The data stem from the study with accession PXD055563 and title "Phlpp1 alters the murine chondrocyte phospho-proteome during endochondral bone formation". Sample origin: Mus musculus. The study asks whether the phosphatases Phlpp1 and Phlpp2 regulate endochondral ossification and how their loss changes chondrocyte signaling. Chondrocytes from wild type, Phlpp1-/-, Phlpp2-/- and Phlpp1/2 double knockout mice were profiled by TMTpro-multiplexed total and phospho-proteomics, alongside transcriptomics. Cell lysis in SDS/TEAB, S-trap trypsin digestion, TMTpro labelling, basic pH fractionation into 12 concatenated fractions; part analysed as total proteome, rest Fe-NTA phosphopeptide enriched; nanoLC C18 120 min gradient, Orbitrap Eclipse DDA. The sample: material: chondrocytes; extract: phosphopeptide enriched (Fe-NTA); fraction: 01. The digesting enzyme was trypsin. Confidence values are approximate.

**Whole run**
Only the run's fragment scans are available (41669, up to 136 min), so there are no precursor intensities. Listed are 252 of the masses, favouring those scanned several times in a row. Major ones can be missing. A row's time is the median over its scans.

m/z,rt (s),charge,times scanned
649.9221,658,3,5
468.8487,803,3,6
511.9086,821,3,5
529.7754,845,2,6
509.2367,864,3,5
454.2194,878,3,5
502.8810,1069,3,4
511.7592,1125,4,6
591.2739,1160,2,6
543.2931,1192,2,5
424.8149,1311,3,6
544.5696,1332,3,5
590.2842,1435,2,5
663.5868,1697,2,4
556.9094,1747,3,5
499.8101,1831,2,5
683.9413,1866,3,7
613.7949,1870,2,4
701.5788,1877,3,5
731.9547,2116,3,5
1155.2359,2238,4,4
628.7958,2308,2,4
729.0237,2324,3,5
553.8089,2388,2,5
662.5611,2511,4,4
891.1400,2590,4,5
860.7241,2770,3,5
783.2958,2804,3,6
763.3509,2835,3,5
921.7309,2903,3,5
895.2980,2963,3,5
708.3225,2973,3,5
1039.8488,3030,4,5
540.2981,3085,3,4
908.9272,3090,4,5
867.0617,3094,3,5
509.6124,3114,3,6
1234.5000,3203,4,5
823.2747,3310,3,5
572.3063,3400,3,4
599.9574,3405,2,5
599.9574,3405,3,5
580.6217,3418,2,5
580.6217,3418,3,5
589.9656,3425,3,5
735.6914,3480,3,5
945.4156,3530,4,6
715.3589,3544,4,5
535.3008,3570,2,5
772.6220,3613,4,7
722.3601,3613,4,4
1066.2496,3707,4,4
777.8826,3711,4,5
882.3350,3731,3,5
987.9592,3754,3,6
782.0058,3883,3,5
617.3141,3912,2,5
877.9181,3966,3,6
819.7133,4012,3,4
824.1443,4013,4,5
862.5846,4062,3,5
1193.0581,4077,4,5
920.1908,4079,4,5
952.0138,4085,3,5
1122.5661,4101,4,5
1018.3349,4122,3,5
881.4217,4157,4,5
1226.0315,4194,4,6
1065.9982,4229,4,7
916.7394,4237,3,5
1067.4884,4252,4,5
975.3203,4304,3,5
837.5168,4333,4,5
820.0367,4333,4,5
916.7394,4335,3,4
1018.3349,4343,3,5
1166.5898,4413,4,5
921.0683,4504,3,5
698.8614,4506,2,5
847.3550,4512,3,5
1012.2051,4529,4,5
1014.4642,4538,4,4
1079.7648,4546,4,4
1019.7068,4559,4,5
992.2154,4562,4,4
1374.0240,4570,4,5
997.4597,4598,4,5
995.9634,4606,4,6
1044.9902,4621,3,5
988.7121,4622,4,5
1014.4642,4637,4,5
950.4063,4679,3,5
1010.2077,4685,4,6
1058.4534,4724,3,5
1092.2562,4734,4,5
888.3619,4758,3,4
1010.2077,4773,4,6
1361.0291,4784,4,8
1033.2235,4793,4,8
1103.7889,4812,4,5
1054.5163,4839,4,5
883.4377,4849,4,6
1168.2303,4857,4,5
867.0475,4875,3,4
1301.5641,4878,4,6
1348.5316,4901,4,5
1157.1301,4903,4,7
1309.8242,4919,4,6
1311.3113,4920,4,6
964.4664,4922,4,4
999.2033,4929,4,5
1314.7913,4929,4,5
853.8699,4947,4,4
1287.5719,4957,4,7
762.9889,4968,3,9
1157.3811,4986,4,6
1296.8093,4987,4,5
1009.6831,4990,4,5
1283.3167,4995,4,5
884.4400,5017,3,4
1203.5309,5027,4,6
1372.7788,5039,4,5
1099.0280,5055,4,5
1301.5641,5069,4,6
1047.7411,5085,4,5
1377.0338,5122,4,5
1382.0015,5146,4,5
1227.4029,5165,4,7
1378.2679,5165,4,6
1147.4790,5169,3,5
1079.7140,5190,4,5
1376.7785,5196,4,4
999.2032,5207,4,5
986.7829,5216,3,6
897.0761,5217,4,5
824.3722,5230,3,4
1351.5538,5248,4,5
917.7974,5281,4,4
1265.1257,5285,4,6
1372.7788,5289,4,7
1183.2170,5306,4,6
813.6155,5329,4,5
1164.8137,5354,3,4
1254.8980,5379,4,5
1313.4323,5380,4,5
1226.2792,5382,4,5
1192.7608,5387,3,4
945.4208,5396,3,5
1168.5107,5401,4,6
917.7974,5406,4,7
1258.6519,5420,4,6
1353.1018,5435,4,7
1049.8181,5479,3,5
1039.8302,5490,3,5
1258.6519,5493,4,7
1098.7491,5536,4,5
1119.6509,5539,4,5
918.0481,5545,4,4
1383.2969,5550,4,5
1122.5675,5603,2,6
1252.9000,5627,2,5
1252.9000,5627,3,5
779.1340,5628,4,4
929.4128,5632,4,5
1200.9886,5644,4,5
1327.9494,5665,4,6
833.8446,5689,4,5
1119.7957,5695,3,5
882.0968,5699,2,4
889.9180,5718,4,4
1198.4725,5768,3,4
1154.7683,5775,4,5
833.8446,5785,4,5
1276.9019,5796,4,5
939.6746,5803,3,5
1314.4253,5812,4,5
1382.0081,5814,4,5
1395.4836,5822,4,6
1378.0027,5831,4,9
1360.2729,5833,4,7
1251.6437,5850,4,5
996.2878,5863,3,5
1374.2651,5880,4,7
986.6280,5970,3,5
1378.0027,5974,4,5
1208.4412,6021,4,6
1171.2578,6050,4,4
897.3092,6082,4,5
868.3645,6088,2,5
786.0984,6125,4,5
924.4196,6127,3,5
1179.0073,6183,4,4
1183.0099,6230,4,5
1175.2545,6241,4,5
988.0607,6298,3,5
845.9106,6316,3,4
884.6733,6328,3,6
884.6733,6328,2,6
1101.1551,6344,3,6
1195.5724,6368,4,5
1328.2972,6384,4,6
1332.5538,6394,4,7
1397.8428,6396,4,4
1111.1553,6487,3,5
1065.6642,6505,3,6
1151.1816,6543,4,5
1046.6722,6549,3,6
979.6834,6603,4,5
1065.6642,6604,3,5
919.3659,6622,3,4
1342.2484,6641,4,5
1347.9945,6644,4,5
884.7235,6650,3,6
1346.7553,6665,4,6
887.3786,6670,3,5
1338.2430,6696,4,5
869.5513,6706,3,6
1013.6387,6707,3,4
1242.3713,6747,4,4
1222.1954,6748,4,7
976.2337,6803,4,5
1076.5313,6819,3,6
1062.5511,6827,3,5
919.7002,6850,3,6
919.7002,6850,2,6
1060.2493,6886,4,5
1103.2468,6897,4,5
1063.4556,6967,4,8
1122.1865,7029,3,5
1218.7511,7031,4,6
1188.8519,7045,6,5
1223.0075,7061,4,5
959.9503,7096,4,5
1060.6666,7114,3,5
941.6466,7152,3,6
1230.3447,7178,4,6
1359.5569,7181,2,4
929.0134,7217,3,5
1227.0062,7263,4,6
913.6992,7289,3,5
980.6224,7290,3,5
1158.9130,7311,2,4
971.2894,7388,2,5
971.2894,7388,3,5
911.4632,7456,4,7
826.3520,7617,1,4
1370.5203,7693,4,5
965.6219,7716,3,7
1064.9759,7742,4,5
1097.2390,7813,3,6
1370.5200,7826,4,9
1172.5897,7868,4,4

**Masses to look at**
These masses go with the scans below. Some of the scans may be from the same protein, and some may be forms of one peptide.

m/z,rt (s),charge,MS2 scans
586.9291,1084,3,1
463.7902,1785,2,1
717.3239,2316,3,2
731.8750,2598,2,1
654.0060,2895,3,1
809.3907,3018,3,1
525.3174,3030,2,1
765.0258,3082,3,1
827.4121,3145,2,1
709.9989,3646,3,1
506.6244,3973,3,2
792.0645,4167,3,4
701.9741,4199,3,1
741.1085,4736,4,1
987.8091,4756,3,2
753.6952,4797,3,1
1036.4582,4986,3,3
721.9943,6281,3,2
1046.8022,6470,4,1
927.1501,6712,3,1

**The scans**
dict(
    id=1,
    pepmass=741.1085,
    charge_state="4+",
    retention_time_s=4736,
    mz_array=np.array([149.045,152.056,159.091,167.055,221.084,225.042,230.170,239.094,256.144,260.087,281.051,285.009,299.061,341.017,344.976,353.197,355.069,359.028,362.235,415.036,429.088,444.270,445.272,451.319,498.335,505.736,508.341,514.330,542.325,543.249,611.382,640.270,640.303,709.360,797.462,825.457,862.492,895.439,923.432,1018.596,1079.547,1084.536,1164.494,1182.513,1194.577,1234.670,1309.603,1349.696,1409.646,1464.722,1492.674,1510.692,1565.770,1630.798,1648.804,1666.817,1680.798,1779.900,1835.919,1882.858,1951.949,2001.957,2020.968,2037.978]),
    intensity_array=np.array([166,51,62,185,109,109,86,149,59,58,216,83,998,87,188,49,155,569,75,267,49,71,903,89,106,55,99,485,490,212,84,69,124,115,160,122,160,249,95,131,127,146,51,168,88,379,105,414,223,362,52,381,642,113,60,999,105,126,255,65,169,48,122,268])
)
Putative IDs:
- [+304.2071]-GT[+79.9663]PPWSDGLTTDDSERPQEGK[+304.2071] | very high, 99%
Protein: Rab-like protein 6 (Rabl6, Q5U3K5)
Peak identities: y1 at 451.319; y2 at 508.341; y5 at 862.492; y6 at 1018.596; y8 at 1234.670; y9 at 1349.696; y10 at 1464.722; y11 at 1565.770; y12 at 1666.817; y13 at 1779.900; y15 at 1951.949; b1 at 362.235; b2 at 543.249; b3 at 640.303; b5 at 923.432; b8 at 1182.513; y12-H2O at 1648.804; y16-H2O at 2020.968; b2-H3PO4 at 445.272; b3-H3PO4 at 542.325; b5-H3PO4 at 825.457; b8-H3PO4 at 1084.536; b8-H2O at 1164.494; b16-H3PO4 at 2001.957; a5 at 895.439; int SDG at 260.087; int PPWSDG at 640.270; immonium W at 159.091

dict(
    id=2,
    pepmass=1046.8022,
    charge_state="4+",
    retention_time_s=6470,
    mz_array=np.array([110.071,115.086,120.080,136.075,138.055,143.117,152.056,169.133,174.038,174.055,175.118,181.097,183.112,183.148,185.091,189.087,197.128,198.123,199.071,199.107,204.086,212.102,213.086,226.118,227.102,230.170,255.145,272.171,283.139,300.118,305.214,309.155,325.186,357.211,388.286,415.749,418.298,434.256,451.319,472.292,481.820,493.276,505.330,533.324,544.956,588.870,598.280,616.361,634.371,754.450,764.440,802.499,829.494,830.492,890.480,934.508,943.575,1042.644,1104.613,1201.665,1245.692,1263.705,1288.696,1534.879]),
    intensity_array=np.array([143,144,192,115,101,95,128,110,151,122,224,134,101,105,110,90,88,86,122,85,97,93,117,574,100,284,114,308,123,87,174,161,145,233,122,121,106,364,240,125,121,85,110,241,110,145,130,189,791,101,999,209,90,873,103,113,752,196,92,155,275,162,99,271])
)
Putative IDs:
- [+304.2071]-EVTPVLVAQTQSSGPQTSTTPQVLS[+79.9663]PTITSPPNALPR | very low, 25%
- [+304.2071]-EVTPVLVAQTQSSGPQTSTTPQVLSPTITS[+79.9663]PPNALPR | very low, 25%
- [+304.2071]-EVTPVLVAQTQSSGPQTSTT[+79.9663]PQVLSPTITSPPNALPR | very low, 10%
These differ only in where the modification sits.
Protein: Cell division cycle protein 27 homolog (Cdc27, A2A6Q5), if the peptide is right
Peak identities for the first candidate: y1 at 175.118; y2 at 272.171; y7 at 764.440; y12 at 1263.705; b1 at 434.256; b2 at 533.324; b3 at 634.371; b5 at 830.492; b6 at 943.575; b7 at 1042.644; y2-NH3 at 255.145; y9-H2O at 934.508; y12-H2O at 1245.692; b3-H2O at 616.361; a2 at 505.330; a5 at 802.499; int PV-CO at 169.133; int TP-H2O at 181.097; int SP at 185.091; int TS at 189.087; int PV at 197.128; int PQ-CO at 198.123; int TP at 199.107; int PN at 212.102; int PQ at 226.118; int GPQ at 283.139; int PPN at 309.155; int PQV at 325.186; int PPNAL at 493.276; whole tag at 305.214

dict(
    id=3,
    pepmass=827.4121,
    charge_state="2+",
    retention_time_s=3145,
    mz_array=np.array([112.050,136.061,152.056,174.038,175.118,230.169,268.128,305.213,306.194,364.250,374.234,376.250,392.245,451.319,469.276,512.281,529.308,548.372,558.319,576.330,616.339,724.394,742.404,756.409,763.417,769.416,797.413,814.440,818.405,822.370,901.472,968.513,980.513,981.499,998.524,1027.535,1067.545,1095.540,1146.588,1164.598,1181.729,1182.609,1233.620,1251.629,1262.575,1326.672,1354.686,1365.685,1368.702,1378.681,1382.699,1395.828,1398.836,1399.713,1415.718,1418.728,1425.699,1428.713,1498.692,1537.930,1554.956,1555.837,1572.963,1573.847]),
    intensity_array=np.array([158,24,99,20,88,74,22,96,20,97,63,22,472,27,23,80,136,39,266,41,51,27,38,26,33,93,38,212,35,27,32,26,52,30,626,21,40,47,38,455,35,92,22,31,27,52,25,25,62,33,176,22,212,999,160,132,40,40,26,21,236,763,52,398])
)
Putative IDs:
- [+304.2071]-SPS[+79.9663]PSPTSPGSLR | very high, 99%
Protein: Serine/threonine-protein kinase DCLK1 (Dclk1, Q9JLM8)
Peak identities: y1 at 175.118; y5 at 529.308; y6 at 616.339; y8 at 814.440; y9 at 901.472; y10 at 998.524; y12 at 1262.575; b1 at 392.245; y5-NH3 at 512.281; y8-NH3 at 797.413; y10-H2O at 980.513; y10-NH3 at 981.499; y11-H3PO4 at 1067.545; y12-H3PO4 at 1164.598; b3-H3PO4 at 558.319; b5-H3PO4 at 742.404; b5-H2O at 822.370; b8-H3PO4 at 1027.535; a1 at 364.250; precursor-H2O²⁺ at 818.405; whole tag at 305.213

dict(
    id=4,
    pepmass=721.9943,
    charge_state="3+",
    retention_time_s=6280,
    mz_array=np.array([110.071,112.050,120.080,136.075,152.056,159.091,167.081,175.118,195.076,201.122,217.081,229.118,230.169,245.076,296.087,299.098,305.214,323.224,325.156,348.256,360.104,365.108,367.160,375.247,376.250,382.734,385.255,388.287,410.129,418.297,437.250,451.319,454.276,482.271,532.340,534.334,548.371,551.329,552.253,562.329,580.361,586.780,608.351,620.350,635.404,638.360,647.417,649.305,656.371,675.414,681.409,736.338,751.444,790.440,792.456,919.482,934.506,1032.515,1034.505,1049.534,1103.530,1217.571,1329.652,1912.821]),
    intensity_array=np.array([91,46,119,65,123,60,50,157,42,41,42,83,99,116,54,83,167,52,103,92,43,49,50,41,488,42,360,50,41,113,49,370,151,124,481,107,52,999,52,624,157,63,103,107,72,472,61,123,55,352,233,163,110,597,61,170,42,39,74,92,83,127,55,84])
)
Putative IDs:
- [+304.2071]-AWLDEDS[+79.9663]NLSPS[+79.9663]PLR | very high, 99%
Protein: INO80 complex subunit B (Ino80b, Q99PT3)
Peak identities: y1 at 175.118; y3 at 385.255; y4 at 552.253; y5 at 649.305; y5²⁺ at 325.156; y6 at 736.338; b1 at 376.250; b2 at 562.329; b3 at 675.414; b4 at 790.440; b5 at 919.482; b6 at 1034.505; y4-H3PO4 at 454.276; y5-H3PO4 at 551.329; y6-H3PO4 at 638.360; y7-H3PO4 at 751.444; b7-H3PO4 at 1103.530; b8-H3PO4 at 1217.571; a1 at 348.256; a2 at 534.334; a3 at 647.417; int LS at 201.122; int DE-CO at 217.081; int LD at 229.118; int DE at 245.076; int DED at 360.104; immonium W at 159.091; whole tag at 305.214

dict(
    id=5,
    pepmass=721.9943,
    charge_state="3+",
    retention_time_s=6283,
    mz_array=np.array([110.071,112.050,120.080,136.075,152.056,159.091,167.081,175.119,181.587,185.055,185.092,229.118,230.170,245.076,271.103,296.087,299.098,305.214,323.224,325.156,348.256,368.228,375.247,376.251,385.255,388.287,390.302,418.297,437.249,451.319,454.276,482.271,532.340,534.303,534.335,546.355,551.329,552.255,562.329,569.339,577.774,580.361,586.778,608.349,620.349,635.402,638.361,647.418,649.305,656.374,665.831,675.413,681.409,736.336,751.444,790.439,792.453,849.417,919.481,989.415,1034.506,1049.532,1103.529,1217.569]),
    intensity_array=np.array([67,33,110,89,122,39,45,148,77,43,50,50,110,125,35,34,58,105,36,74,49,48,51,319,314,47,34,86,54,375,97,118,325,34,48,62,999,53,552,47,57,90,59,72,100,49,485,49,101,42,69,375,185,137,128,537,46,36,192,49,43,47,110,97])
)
Same precursor as scan 4 and at about the same time. Recurring here: scan 4's b5, b6, y1, y3, y4, y5, y5²⁺ and y6.
Putative IDs:
- [+304.2071]-AWLDEDS[+79.9663]NLSPS[+79.9663]PLR | very high, 99%
Protein: INO80 complex subunit B (Ino80b, Q99PT3)
Peak identities: y1 at 175.119; y3 at 385.255; y4 at 552.255; y5 at 649.305; y5²⁺ at 325.156; y6 at 736.336; y7 at 849.417; b1 at 376.251; b2 at 562.329; b3 at 675.413; b4 at 790.439; b5 at 919.481; b6 at 1034.506; y3-NH3 at 368.228; y4-H3PO4 at 454.276; y5-H3PO4 at 551.329; y6-H3PO4 at 638.361; y7-H3PO4 at 751.444; b7-H3PO4 at 1103.529; b8-H3PO4 at 1217.569; a1 at 348.256; a2 at 534.335; a3 at 647.418; int SP-H2O at 167.081; int SP at 185.092; int LD at 229.118; int DE at 245.076; immonium W at 159.091; whole tag at 305.214

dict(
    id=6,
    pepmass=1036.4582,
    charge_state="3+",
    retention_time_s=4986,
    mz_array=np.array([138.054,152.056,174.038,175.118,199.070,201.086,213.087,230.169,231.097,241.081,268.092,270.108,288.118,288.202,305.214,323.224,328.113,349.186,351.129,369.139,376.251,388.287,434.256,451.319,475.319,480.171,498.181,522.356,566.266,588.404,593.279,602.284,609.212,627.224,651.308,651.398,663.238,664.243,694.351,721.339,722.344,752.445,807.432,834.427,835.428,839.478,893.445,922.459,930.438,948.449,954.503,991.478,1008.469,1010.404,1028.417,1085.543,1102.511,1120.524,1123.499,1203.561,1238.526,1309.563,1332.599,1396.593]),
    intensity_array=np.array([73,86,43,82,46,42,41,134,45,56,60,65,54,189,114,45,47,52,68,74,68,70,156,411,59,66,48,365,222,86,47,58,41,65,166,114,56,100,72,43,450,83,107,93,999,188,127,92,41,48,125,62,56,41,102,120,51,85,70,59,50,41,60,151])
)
Putative IDs:
- [+304.2071]-EGC[+57.0215]AISS[+79.9663]ETEESAESAMDSTEAK[+304.2071] | low, 60%
- [+304.2071]-EGC[+57.0215]AISSETEES[+79.9663]AESAMDSTEAK[+304.2071] | very low, 15%
- [+304.2071]-EGC[+57.0215]AISSETEESAES[+79.9663]AMDSTEAK[+304.2071] | very low, 10%
- [+304.2071]-EGC[+57.0215]AISSET[+79.9663]EESAESAMDSTEAK[+304.2071] | very low, 10%
These differ only in where the modification sits.
Protein: Biorientation of chromosomes in cell division protein 1-like 1 (Bod1l, E9Q6J5)
Peak identities for the first candidate: y1 at 451.319; y2 at 522.356; y3 at 651.398; y4 at 752.445; y5 at 839.478; y6 at 954.503; y7 at 1085.543; b1 at 434.256; b3 at 651.308; b4 at 722.344; b5 at 835.428; b6 at 922.459; b7-H3PO4 at 991.478; b8-H3PO4 at 1120.524; a4 at 694.351; a5 at 807.432; int AE at 201.086; int ET-H2O at 213.087; int ET at 231.097; int ESA-H2O at 270.108; int ESA at 288.118; whole tag at 305.214

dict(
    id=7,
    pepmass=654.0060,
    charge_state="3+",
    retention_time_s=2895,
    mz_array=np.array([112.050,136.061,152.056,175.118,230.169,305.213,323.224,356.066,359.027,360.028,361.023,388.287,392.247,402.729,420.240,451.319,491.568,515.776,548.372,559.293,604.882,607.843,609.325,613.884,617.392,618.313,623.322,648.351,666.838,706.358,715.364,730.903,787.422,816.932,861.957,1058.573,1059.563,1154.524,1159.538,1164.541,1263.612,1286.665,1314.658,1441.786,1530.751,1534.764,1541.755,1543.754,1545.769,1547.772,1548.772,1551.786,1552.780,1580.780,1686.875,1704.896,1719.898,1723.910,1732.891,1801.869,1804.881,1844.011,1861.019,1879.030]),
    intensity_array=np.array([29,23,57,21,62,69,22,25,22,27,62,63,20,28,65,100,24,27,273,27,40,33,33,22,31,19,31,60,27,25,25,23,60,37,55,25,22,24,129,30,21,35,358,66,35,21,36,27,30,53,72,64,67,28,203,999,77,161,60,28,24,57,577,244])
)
Putative IDs:
- [+304.2071]-DEPS[+79.9663]K[+304.2071]S[+79.9663]PK[+304.2071] | very high, 99%
Protein: Uncharacterized protein (4930584F24Rik, Q9D4P3)
Peak identities: y1 at 451.319; y2 at 548.372; y3 at 715.364; y5 at 1314.658; y6²⁺ at 706.358; b1 at 420.240; b5²⁺ at 623.322; y3-H3PO4 at 617.392; a1 at 392.247; whole tag at 305.213

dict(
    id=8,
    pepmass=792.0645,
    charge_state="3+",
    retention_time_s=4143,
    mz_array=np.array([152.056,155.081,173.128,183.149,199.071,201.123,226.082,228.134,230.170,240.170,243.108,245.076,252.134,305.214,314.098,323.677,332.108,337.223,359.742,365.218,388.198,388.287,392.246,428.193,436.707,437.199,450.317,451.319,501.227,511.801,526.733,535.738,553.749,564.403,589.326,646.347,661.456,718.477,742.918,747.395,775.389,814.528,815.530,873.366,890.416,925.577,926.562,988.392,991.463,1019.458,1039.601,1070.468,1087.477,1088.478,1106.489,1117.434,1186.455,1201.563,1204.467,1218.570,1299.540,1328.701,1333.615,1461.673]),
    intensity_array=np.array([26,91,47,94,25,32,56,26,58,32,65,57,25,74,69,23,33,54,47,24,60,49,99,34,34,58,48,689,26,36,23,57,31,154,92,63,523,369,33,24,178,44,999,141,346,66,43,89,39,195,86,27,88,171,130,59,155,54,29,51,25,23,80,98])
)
Putative IDs:
- [+304.2071]-SQS[+79.9663]GEDESLNQPGPIK[+304.2071] | high, 95%
Protein: Peroxisomal ATPase PEX1 (Pex1, Q5BL07)
Peak identities: y1 at 451.319; y2 at 564.403; y3 at 661.456; y4 at 718.477; y4²⁺ at 359.742; y5 at 815.530; b1 at 392.246; b5 at 873.366; b6 at 988.392; b7 at 1117.434; b8 at 1204.467; y6-NH3 at 926.562; b3-H3PO4 at 589.326; b4-H3PO4 at 646.347; b5-H3PO4 at 775.389; b6-H3PO4 at 890.416; b7-H3PO4 at 1019.458; b8-H3PO4 at 1106.489; b8-H2O at 1186.455; b9-H2O at 1299.540; b10-H3PO4 at 1333.615; b11-H3PO4 at 1461.673; int PG at 155.081; int SL-CO at 173.128; int SL at 201.123; int LN at 228.134; int NQ at 243.108; int ED at 245.076; int PGP at 252.134; int DES-H2O at 314.098; int DES at 332.108; int PGPI at 365.218; whole tag at 305.214

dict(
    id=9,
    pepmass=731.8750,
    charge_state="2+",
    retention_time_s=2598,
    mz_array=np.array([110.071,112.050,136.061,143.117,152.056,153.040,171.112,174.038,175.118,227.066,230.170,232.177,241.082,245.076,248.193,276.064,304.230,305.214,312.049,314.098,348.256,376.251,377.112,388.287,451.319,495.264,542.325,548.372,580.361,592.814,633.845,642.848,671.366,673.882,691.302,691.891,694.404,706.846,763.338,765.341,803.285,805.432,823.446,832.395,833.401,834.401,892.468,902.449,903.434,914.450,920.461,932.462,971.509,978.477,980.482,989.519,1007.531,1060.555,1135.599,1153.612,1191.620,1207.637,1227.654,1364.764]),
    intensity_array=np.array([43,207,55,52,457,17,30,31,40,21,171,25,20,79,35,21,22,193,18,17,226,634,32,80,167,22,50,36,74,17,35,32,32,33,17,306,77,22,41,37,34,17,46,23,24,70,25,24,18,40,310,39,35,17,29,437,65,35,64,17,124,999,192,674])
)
Putative IDs:
- [+304.2071]-APS[+79.9663]ENEK[+304.2071] | very high, 99%
Protein: Biorientation of chromosomes in cell division protein 1-like 1 (Bod1l, E9Q6J5)
Peak identities: y1 at 451.319; y2 at 580.361; y3 at 694.404; y4 at 823.446; b1 at 376.251; y4-H2O at 805.432; y5-H3PO4 at 892.468; y6-H3PO4 at 989.519; y6-H3PO4²⁺ at 495.264; b3-H3PO4 at 542.325; b4-H3PO4 at 671.366; b6-H3PO4 at 914.450; a1 at 348.256; whole tag at 305.214

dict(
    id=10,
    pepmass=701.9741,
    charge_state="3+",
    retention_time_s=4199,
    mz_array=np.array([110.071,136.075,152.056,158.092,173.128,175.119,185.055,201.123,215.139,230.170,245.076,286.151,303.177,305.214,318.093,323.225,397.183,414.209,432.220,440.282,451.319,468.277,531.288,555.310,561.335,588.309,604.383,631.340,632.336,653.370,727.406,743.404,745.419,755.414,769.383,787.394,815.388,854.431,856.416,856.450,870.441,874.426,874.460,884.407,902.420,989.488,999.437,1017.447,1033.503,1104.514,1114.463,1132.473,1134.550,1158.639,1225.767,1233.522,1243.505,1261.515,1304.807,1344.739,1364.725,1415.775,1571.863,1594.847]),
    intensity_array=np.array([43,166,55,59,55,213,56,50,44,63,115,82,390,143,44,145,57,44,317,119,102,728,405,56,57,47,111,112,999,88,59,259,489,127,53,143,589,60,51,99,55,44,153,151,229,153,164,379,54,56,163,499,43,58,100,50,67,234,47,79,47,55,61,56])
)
Putative IDs:
- [+304.2071]-YYS[+79.9663]DSDDELTVEQR | high, 85%
- [+304.2071]-YYSDS[+79.9663]DDELTVEQR | very low, 10%
These differ only in where the modification sits.
Protein: Biorientation of chromosomes in cell division protein 1-like 1 (Bod1l, E9Q6J5)
Peak identities for the first candidate: y1 at 175.119; y2 at 303.177; y3 at 432.220; y4 at 531.288; y5 at 632.336; y6 at 745.419; y7 at 874.460; y8 at 989.488; y9 at 1104.514; b1 at 468.277; b2 at 631.340; y1-NH3 at 158.092; y2-NH3 at 286.151; y3-H2O at 414.209; y6-H2O at 727.406; y7-H2O at 856.450; b4-H3PO4 at 815.388; b5-H3PO4 at 902.420; b6-H3PO4 at 1017.447; b7-H3PO4 at 1132.473; b8-H3PO4 at 1261.515; a1 at 440.282; int TV-CO at 173.128; int TV at 201.123; int LT at 215.139; int DE at 245.076; int DSD at 318.093; immonium Y at 136.075; whole tag at 305.214

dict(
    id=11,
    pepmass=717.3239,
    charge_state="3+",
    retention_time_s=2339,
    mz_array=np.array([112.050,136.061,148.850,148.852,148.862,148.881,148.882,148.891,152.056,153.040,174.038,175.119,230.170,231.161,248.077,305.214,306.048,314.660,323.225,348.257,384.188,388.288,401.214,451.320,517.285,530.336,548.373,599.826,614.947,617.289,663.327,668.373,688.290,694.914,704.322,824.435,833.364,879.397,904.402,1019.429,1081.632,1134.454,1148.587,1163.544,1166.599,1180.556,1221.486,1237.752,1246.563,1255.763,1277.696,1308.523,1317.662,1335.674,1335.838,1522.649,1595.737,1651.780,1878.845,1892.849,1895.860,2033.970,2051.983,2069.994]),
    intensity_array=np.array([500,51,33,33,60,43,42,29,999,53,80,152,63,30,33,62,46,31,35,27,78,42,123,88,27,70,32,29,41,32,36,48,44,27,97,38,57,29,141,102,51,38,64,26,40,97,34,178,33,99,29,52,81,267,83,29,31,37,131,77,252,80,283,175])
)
Putative IDs:
- [+304.2071]-RS[+79.9663]LTSSDDAESSEPER | very high, 98%
Protein: Biorientation of chromosomes in cell division protein 1-like 1 (Bod1l, E9Q6J5)
Peak identities: y1 at 175.119; y3 at 401.214; y5 at 617.289; y6 at 704.322; y7 at 833.364; y8 at 904.402; y9 at 1019.429; y10 at 1134.454; y11 at 1221.486; y12 at 1308.523; y14 at 1522.649; b1²⁺ at 231.161; b2²⁺ at 314.660; b8 at 1246.563; y3-NH3 at 384.188; b2-H3PO4 at 530.336; b4-H2O at 824.435; b7-H3PO4²⁺ at 517.285; b8-H3PO4 at 1148.587; b13-H3PO4 at 1651.780; whole tag at 305.214

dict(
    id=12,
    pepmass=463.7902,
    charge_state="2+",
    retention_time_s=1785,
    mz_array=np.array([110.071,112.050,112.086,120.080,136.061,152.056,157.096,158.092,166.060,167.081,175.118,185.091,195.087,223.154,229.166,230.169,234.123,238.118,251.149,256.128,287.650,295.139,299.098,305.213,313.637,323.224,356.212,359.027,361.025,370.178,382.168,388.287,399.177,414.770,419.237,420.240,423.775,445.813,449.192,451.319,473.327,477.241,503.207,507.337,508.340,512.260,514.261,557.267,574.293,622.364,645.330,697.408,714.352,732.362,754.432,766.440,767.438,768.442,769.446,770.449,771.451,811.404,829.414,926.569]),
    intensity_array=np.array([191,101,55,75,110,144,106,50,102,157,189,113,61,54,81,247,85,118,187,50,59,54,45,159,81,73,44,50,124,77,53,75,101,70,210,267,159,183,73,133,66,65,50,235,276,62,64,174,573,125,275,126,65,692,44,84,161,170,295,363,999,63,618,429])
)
Putative IDs: none found

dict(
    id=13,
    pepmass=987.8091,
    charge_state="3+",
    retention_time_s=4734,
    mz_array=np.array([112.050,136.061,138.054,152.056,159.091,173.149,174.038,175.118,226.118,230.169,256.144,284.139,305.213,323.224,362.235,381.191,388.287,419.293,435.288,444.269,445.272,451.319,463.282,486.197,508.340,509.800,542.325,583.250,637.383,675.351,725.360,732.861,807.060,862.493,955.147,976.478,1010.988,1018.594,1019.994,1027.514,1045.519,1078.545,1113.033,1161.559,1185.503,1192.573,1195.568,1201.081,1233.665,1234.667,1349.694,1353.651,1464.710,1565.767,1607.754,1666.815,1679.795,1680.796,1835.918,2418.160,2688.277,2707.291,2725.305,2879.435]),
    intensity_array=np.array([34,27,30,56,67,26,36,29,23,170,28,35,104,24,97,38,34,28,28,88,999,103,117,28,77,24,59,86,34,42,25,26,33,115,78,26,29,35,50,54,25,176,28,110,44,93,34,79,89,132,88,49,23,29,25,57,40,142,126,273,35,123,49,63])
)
The same neutral mass as scan 1, in a different charge state and at about the same time. The peaks in common include that scan's y2, y5, y6, y8, y9, y10, y11 and y12.
Putative IDs:
- [+304.2071]-GT[+79.9663]PPWSDGLTTDDSERPQEGK[+304.2071] | high, 90%
- [+304.2071]-GTPPWS[+79.9663]DGLTTDDSERPQEGK[+304.2071] | very low, 10%
These differ only in where the modification sits.
Protein: Rab-like protein 6 (Rabl6, Q5U3K5)
Peak identities for the first candidate: y1 at 451.319; y2 at 508.340; y3 at 637.383; y5 at 862.493; y6 at 1018.594; y6²⁺ at 509.800; y8 at 1234.667; y9 at 1349.694; y9²⁺ at 675.351; y10 at 1464.710; y10²⁺ at 732.861; y11 at 1565.767; y12 at 1666.815; y15²⁺ at 976.478; y16²⁺ at 1019.994; y17²⁺ at 1113.033; y18²⁺ at 1161.559; y19³⁺ at 807.060; b1 at 362.235; y16-H2O²⁺ at 1010.988; y19-H2O²⁺ at 1201.081; b2-H3PO4 at 445.272; b3-H3PO4 at 542.325; b7-H3PO4 at 1027.514; precursor-H3PO4³⁺ at 955.147; int PQ at 226.118; int PW-CO at 256.144; int PW at 284.139; int PPW at 381.191; int PWSD at 486.197; int PPWSD at 583.250; immonium W at 159.091; whole tag at 305.213

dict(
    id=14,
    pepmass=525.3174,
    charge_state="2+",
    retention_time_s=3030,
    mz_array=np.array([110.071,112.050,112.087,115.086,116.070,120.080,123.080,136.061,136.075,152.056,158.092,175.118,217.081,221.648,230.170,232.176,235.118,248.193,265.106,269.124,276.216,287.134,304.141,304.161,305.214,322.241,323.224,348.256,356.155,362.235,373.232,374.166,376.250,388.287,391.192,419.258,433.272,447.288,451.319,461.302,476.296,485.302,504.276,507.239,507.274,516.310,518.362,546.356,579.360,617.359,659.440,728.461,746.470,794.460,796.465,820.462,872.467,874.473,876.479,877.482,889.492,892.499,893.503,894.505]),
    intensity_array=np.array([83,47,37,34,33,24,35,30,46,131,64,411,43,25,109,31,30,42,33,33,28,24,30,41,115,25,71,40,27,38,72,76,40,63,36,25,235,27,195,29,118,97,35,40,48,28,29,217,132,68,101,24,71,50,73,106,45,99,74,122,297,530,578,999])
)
Putative IDs:
- [+304.2071]-AAVLSER | very high, 99%
Protein: Leucine-rich repeat-containing protein 45 (Lrrc45, Q8CIM1)
Peak identities: y1 at 175.118; y2 at 304.161; y3 at 391.192; y4 at 504.276; b1 at 376.250; b2 at 447.288; b3 at 546.356; b4 at 659.440; b5 at 746.470; y1-NH3 at 158.092; y2-NH3 at 287.134; y3-NH3 at 374.166; b5-H2O at 728.461; a1 at 348.256; a3 at 518.362; precursor-H2O²⁺ at 516.310; immonium R-NH3 at 112.087; whole tag at 305.214

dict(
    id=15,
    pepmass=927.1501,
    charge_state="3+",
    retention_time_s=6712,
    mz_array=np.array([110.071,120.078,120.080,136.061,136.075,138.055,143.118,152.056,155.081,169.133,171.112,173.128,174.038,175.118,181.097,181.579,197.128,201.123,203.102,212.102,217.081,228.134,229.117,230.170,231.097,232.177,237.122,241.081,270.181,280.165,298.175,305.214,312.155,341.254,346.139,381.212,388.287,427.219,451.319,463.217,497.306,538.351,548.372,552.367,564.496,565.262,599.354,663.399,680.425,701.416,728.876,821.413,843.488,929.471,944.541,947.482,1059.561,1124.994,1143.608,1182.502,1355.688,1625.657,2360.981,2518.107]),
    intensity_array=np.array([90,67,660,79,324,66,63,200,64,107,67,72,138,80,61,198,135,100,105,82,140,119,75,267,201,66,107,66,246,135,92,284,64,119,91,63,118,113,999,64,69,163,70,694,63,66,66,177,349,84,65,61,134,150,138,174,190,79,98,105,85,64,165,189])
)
Putative IDs:
- VGLVQFSDTPVTEFSLDTYQTK[+304.2071] | high, 90%
Protein: Collagen alpha-3(VI) chain (Col6a3, E9PWQ3)
Peak identities: y1 at 451.319; y2 at 552.367; y3 at 680.425; y4 at 843.488; y5 at 944.541; y6 at 1059.561; b3 at 270.181; b5 at 497.306; b9 at 947.482; b11 at 1143.608; y3-NH3 at 663.399; b9-H2O at 929.471; b13-H2O at 1355.688; int GL-CO at 143.118; int PV-CO at 169.133; int GL at 171.112; int VT-CO at 173.128; int PV at 197.128; int VT at 201.123; int TE-CO at 203.102; int DT at 217.081; int VQ at 228.134; int LD at 229.117; int TE at 231.097; int TPV-H2O at 280.165; int TPV at 298.175; int PVTE at 427.219; int FSLD at 463.217; immonium F at 120.080; immonium Y at 136.075; whole tag at 305.214

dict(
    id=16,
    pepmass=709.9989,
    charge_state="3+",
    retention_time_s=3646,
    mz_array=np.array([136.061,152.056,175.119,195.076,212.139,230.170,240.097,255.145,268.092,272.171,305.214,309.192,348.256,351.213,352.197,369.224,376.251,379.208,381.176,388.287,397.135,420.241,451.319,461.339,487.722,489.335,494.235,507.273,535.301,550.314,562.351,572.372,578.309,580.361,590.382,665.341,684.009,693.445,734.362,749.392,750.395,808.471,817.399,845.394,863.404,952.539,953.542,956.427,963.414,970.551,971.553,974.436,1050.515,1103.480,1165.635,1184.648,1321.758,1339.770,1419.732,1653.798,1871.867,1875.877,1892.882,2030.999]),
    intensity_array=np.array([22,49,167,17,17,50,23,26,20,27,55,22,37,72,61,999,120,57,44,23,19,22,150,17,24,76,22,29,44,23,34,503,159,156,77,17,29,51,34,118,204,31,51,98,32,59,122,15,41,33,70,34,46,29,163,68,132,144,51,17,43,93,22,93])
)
Putative IDs:
- [+304.2071]-DSASS[+79.9663]EEETDLEK[+304.2071] | moderate, 65%
- [+304.2071]-DSASSEEET[+79.9663]DLEK[+304.2071] | very low, 20%
These differ only in where the modification sits.
Protein: ESF1 homolog (Esf1, Q3V1V3)
Peak identities for the first candidate: y1 at 451.319; y2 at 580.361; y3 at 693.445; y4 at 808.471; b1 at 420.241; b2 at 507.273; b3 at 578.309; b4 at 665.341; y2-H2O at 562.351; b5-H3PO4 at 734.362; b6-H3PO4 at 863.404; a3 at 550.314; whole tag at 305.214

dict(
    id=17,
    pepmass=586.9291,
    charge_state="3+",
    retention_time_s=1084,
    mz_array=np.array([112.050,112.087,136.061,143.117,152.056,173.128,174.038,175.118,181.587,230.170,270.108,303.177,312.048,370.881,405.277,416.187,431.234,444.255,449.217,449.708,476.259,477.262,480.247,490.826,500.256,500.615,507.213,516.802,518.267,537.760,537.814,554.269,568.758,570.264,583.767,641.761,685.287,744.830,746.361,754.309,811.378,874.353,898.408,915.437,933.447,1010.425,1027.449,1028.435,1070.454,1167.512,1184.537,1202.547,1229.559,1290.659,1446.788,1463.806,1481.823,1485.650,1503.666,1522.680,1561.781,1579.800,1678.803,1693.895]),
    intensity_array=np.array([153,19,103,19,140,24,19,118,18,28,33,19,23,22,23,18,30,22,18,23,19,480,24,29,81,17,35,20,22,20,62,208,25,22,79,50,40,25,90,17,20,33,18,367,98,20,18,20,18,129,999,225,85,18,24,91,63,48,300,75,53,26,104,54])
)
Putative IDs:
- [+304.2071]-GDPGDS[+79.9663]GRDSQQR | low, 50%
- [+304.2071]-GDPGDSGRDS[+79.9663]QQR | low, 45%
These differ only in where the modification sits.
Protein: Collagen alpha-3(VI) chain (Col6a3, E9PWQ3)
Peak identities for the first candidate: y1 at 175.118; y2 at 303.177; y3 at 431.234; y4 at 518.267; y8²⁺ at 507.213; y11²⁺ at 641.761; b2 at 477.262; b5 at 746.361; y4-H2O at 500.256; y8-H3PO4 at 915.437; y11-H3PO4 at 1184.537; precursor-H3PO4³⁺ at 554.269; int DPG at 270.108; int GRDS at 416.187; immonium R-NH3 at 112.087

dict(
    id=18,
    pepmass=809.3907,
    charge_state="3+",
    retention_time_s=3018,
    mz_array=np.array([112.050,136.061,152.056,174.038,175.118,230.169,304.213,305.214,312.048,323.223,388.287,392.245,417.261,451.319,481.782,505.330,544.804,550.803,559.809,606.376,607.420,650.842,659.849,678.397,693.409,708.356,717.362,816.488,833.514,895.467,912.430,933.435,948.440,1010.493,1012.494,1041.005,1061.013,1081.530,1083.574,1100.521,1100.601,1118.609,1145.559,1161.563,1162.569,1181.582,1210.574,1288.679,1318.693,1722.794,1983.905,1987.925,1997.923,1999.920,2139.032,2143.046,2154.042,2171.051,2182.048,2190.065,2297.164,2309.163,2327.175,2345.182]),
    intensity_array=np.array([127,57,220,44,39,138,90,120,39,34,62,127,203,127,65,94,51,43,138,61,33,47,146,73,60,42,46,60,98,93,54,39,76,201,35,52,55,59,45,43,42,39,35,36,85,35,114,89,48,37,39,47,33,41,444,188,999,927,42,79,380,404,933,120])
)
Putative IDs:
- [+304.2071]-SLTSSDDAESS[+79.9663]EPERK[+304.2071] | low, 60%
- [+304.2071]-SLTSSDDAES[+79.9663]SEPERK[+304.2071] | very low, 35%
These differ only in where the modification sits.
Protein: Biorientation of chromosomes in cell division protein 1-like 1 (Bod1l, E9Q6J5)
Peak identities for the first candidate: y1 at 451.319; y2 at 607.420; y2²⁺ at 304.213; y4 at 833.514; y4²⁺ at 417.261; y5²⁺ at 481.782; b1 at 392.245; b2 at 505.330; b3 at 606.376; b4 at 693.409; b6 at 895.467; b7 at 1010.493; b8 at 1081.530; b9 at 1210.574; y4-NH3 at 816.488; y7-H3PO4 at 1118.609; y7-H3PO4²⁺ at 559.809; y9-H3PO4 at 1318.693; y9-H3PO4²⁺ at 659.849; y10-H3PO4²⁺ at 717.362; y13-H3PO4 at 1722.794; y14-H3PO4²⁺ at 912.430; whole tag at 305.214

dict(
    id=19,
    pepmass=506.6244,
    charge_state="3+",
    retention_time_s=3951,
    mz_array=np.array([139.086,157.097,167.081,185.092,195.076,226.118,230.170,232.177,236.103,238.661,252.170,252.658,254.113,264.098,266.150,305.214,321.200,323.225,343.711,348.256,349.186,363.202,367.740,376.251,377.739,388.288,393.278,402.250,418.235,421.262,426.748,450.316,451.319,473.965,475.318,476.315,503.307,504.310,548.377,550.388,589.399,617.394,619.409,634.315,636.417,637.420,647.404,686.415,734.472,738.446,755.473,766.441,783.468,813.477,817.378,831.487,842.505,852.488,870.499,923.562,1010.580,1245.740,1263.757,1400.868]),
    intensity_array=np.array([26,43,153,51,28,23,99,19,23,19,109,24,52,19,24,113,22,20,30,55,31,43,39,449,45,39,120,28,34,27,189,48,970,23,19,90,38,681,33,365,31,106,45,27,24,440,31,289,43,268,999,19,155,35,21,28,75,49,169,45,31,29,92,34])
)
Putative IDs:
- [+304.2071]-AQLS[+79.9663]PSVK[+304.2071] | very high, 99%
Protein: Biorientation of chromosomes in cell division protein 1-like 1 (Bod1l, E9Q6J5)
Peak identities: y1 at 451.319; y2 at 550.388; y3 at 637.420; y4 at 734.472; y4²⁺ at 367.740; b1 at 376.251; b2 at 504.310; b3 at 617.394; y3-H2O at 619.409; y5-H3PO4²⁺ at 402.250; b4-H3PO4 at 686.415; b5-H3PO4 at 783.468; b6-H3PO4 at 870.499; a1 at 348.256; a2 at 476.315; a3 at 589.399; precursor-H3PO4³⁺ at 473.965; int PS-CO at 157.097; int PS-H2O at 167.081; int PS at 185.092; whole tag at 305.214

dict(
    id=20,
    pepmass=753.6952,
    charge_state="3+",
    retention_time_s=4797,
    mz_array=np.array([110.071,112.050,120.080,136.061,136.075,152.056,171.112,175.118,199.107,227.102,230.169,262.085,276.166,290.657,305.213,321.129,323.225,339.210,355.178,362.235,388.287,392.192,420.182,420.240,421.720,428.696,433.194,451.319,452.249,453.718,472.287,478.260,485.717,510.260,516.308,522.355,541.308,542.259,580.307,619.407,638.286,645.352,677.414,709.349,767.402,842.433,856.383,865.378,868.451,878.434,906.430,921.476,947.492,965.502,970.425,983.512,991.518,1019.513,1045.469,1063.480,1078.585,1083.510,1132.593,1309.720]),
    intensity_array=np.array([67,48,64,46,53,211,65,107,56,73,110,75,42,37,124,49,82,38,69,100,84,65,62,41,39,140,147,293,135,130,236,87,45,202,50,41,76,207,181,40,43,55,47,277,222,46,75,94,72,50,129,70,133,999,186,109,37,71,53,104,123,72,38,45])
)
Putative IDs:
- [+304.2071]-M[+15.9949]QEM[+15.9949]NLLPTPES[+79.9663]PVTR | very high, 99%
Protein: 26S proteasome regulatory subunit 6A (Psmc3, O88685)
Peak identities: y1 at 175.118; y2 at 276.166; y4 at 472.287; y7 at 865.378; y7²⁺ at 433.194; y9 at 1063.480; b1 at 452.249; b2 at 580.307; b3 at 709.349; b4 at 856.383; b5 at 970.425; b6 at 1083.510; y5-H3PO4 at 541.308; y7-H3PO4 at 767.402; y8-H3PO4 at 868.451; y9-H3PO4 at 965.502; y9-H2O at 1045.469; y10-H3PO4 at 1078.585; b2-CH4SO at 516.308; b3-CH4SO at 645.352; b5-CH4SO at 906.430; b6-CH4SO at 1019.513; b7-CH4SO at 1132.593; int PT-CO at 171.112; int PT at 199.107; int PE at 227.102; int M[+15.9949]N at 262.085; whole tag at 305.213

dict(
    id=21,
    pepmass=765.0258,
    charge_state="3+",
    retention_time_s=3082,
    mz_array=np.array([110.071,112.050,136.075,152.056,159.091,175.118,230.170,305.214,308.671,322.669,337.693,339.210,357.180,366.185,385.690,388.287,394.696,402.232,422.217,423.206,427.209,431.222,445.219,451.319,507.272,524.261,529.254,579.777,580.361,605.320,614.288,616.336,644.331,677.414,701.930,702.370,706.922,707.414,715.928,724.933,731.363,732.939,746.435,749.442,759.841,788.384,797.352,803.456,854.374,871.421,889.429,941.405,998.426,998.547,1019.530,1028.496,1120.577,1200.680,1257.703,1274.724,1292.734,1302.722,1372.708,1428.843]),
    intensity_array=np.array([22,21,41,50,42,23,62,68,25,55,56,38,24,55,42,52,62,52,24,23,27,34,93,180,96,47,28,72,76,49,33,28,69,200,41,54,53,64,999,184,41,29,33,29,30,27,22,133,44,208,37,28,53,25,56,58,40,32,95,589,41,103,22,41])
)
Putative IDs:
- [+304.2071]-SDHSGTWTSEGS[+79.9663]PEK[+304.2071] | very high, 99%
Protein: Biorientation of chromosomes in cell division protein 1-like 1 (Bod1l, E9Q6J5)
Peak identities: y1 at 451.319; y2 at 580.361; y3 at 677.414; y3²⁺ at 339.210; b2 at 507.272; b3 at 644.331; b3²⁺ at 322.669; b4 at 731.363; b4²⁺ at 366.185; b5 at 788.384; b5²⁺ at 394.696; b6 at 889.429; b6²⁺ at 445.219; y4-H3PO4 at 746.435; y5-H3PO4 at 803.456; y5-H3PO4²⁺ at 402.232; y7-H3PO4 at 1019.530; y8-H3PO4 at 1120.577; b4-H2O²⁺ at 357.180; b5-H2O²⁺ at 385.690; b6-H2O at 871.421; b7-H2O²⁺ at 529.254; b8-H2O²⁺ at 579.777; b12-H3PO4²⁺ at 759.841; a3 at 616.336; immonium H at 110.071; immonium W at 159.091; whole tag at 305.214

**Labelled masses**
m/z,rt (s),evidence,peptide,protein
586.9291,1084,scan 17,[+304.2071]-GDPGDS[+79.9663]GRDSQQR (site uncertain),Col6a3
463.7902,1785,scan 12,unassigned,-
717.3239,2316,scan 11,[+304.2071]-RS[+79.9663]LTSSDDAESSEPER,Bod1l
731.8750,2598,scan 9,[+304.2071]-APS[+79.9663]ENEK[+304.2071],Bod1l
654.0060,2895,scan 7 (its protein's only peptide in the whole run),[+304.2071]-DEPS[+79.9663]K[+304.2071]S[+79.9663]PK[+304.2071],Uncharacterized protein (Q9D4P3) (rests on one peptide)
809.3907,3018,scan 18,[+304.2071]-SLTSSDDAESS[+79.9663]EPERK[+304.2071] (site uncertain),Bod1l
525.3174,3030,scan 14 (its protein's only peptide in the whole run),[+304.2071]-AAVLSER,Lrrc45 (rests on one peptide)
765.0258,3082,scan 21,[+304.2071]-SDHSGTWTSEGS[+79.9663]PEK[+304.2071],Bod1l
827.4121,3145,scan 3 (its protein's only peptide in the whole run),[+304.2071]-SPS[+79.9663]PSPTSPGSLR,Dclk1 (rests on one peptide)
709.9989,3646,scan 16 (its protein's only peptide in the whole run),[+304.2071]-DSASS[+79.9663]EEETDLEK[+304.2071] (site uncertain),Esf1 (rests on one peptide)
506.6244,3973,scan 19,[+304.2071]-AQLS[+79.9663]PSVK[+304.2071],Bod1l
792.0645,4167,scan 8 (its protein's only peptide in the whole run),[+304.2071]-SQS[+79.9663]GEDESLNQPGPIK[+304.2071],Pex1 (rests on one peptide)
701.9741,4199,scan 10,[+304.2071]-YYS[+79.9663]DSDDELTVEQR (site uncertain),Bod1l
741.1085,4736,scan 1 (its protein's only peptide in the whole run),[+304.2071]-GT[+79.9663]PPWSDGLTTDDSERPQEGK[+304.2071],Rabl6 (rests on one peptide)
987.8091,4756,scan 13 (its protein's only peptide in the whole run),[+304.2071]-GT[+79.9663]PPWSDGLTTDDSERPQEGK[+304.2071] (site uncertain),Rabl6 (rests on one peptide)
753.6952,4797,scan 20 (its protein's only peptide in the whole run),[+304.2071]-M[+15.9949]QEM[+15.9949]NLLPTPES[+79.9663]PVTR,Psmc3 (rests on one peptide)
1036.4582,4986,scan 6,[+304.2071]-EGC[+57.0215]AISS[+79.9663]ETEESAESAMDSTEAK[+304.2071] (site uncertain),Bod1l
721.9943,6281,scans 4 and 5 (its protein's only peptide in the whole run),[+304.2071]-AWLDEDS[+79.9663]NLSPS[+79.9663]PLR,Ino80b (rests on one peptide)
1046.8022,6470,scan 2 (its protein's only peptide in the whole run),[+304.2071]-EVTPVLVAQTQSSGPQTSTTPQVLS[+79.9663]PTITSPPNALPR (only a guess),"Cdc27, if the peptide is right (rests on one peptide)"
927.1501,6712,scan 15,VGLVQFSDTPVTEFSLDTYQTK[+304.2071],Col6a3

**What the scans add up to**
- Scans 6, 9, 10, 11, 18, 19 and 21: 7 peptides of Biorientation of chromosomes in cell division protein 1-like 1 (Bod1l, E9Q6J5). These scans cover residues 478-491, 1240-1246, 1788-1810, 2543-2557, 2887-2903 and 2997-3004 of its 3032 residues.
- Scans 15 and 17: 2 peptides of Collagen alpha-3(VI) chain (Col6a3, E9PWQ3). These scans cover residues 677-698 and 2152-2164 of its 3284 residues.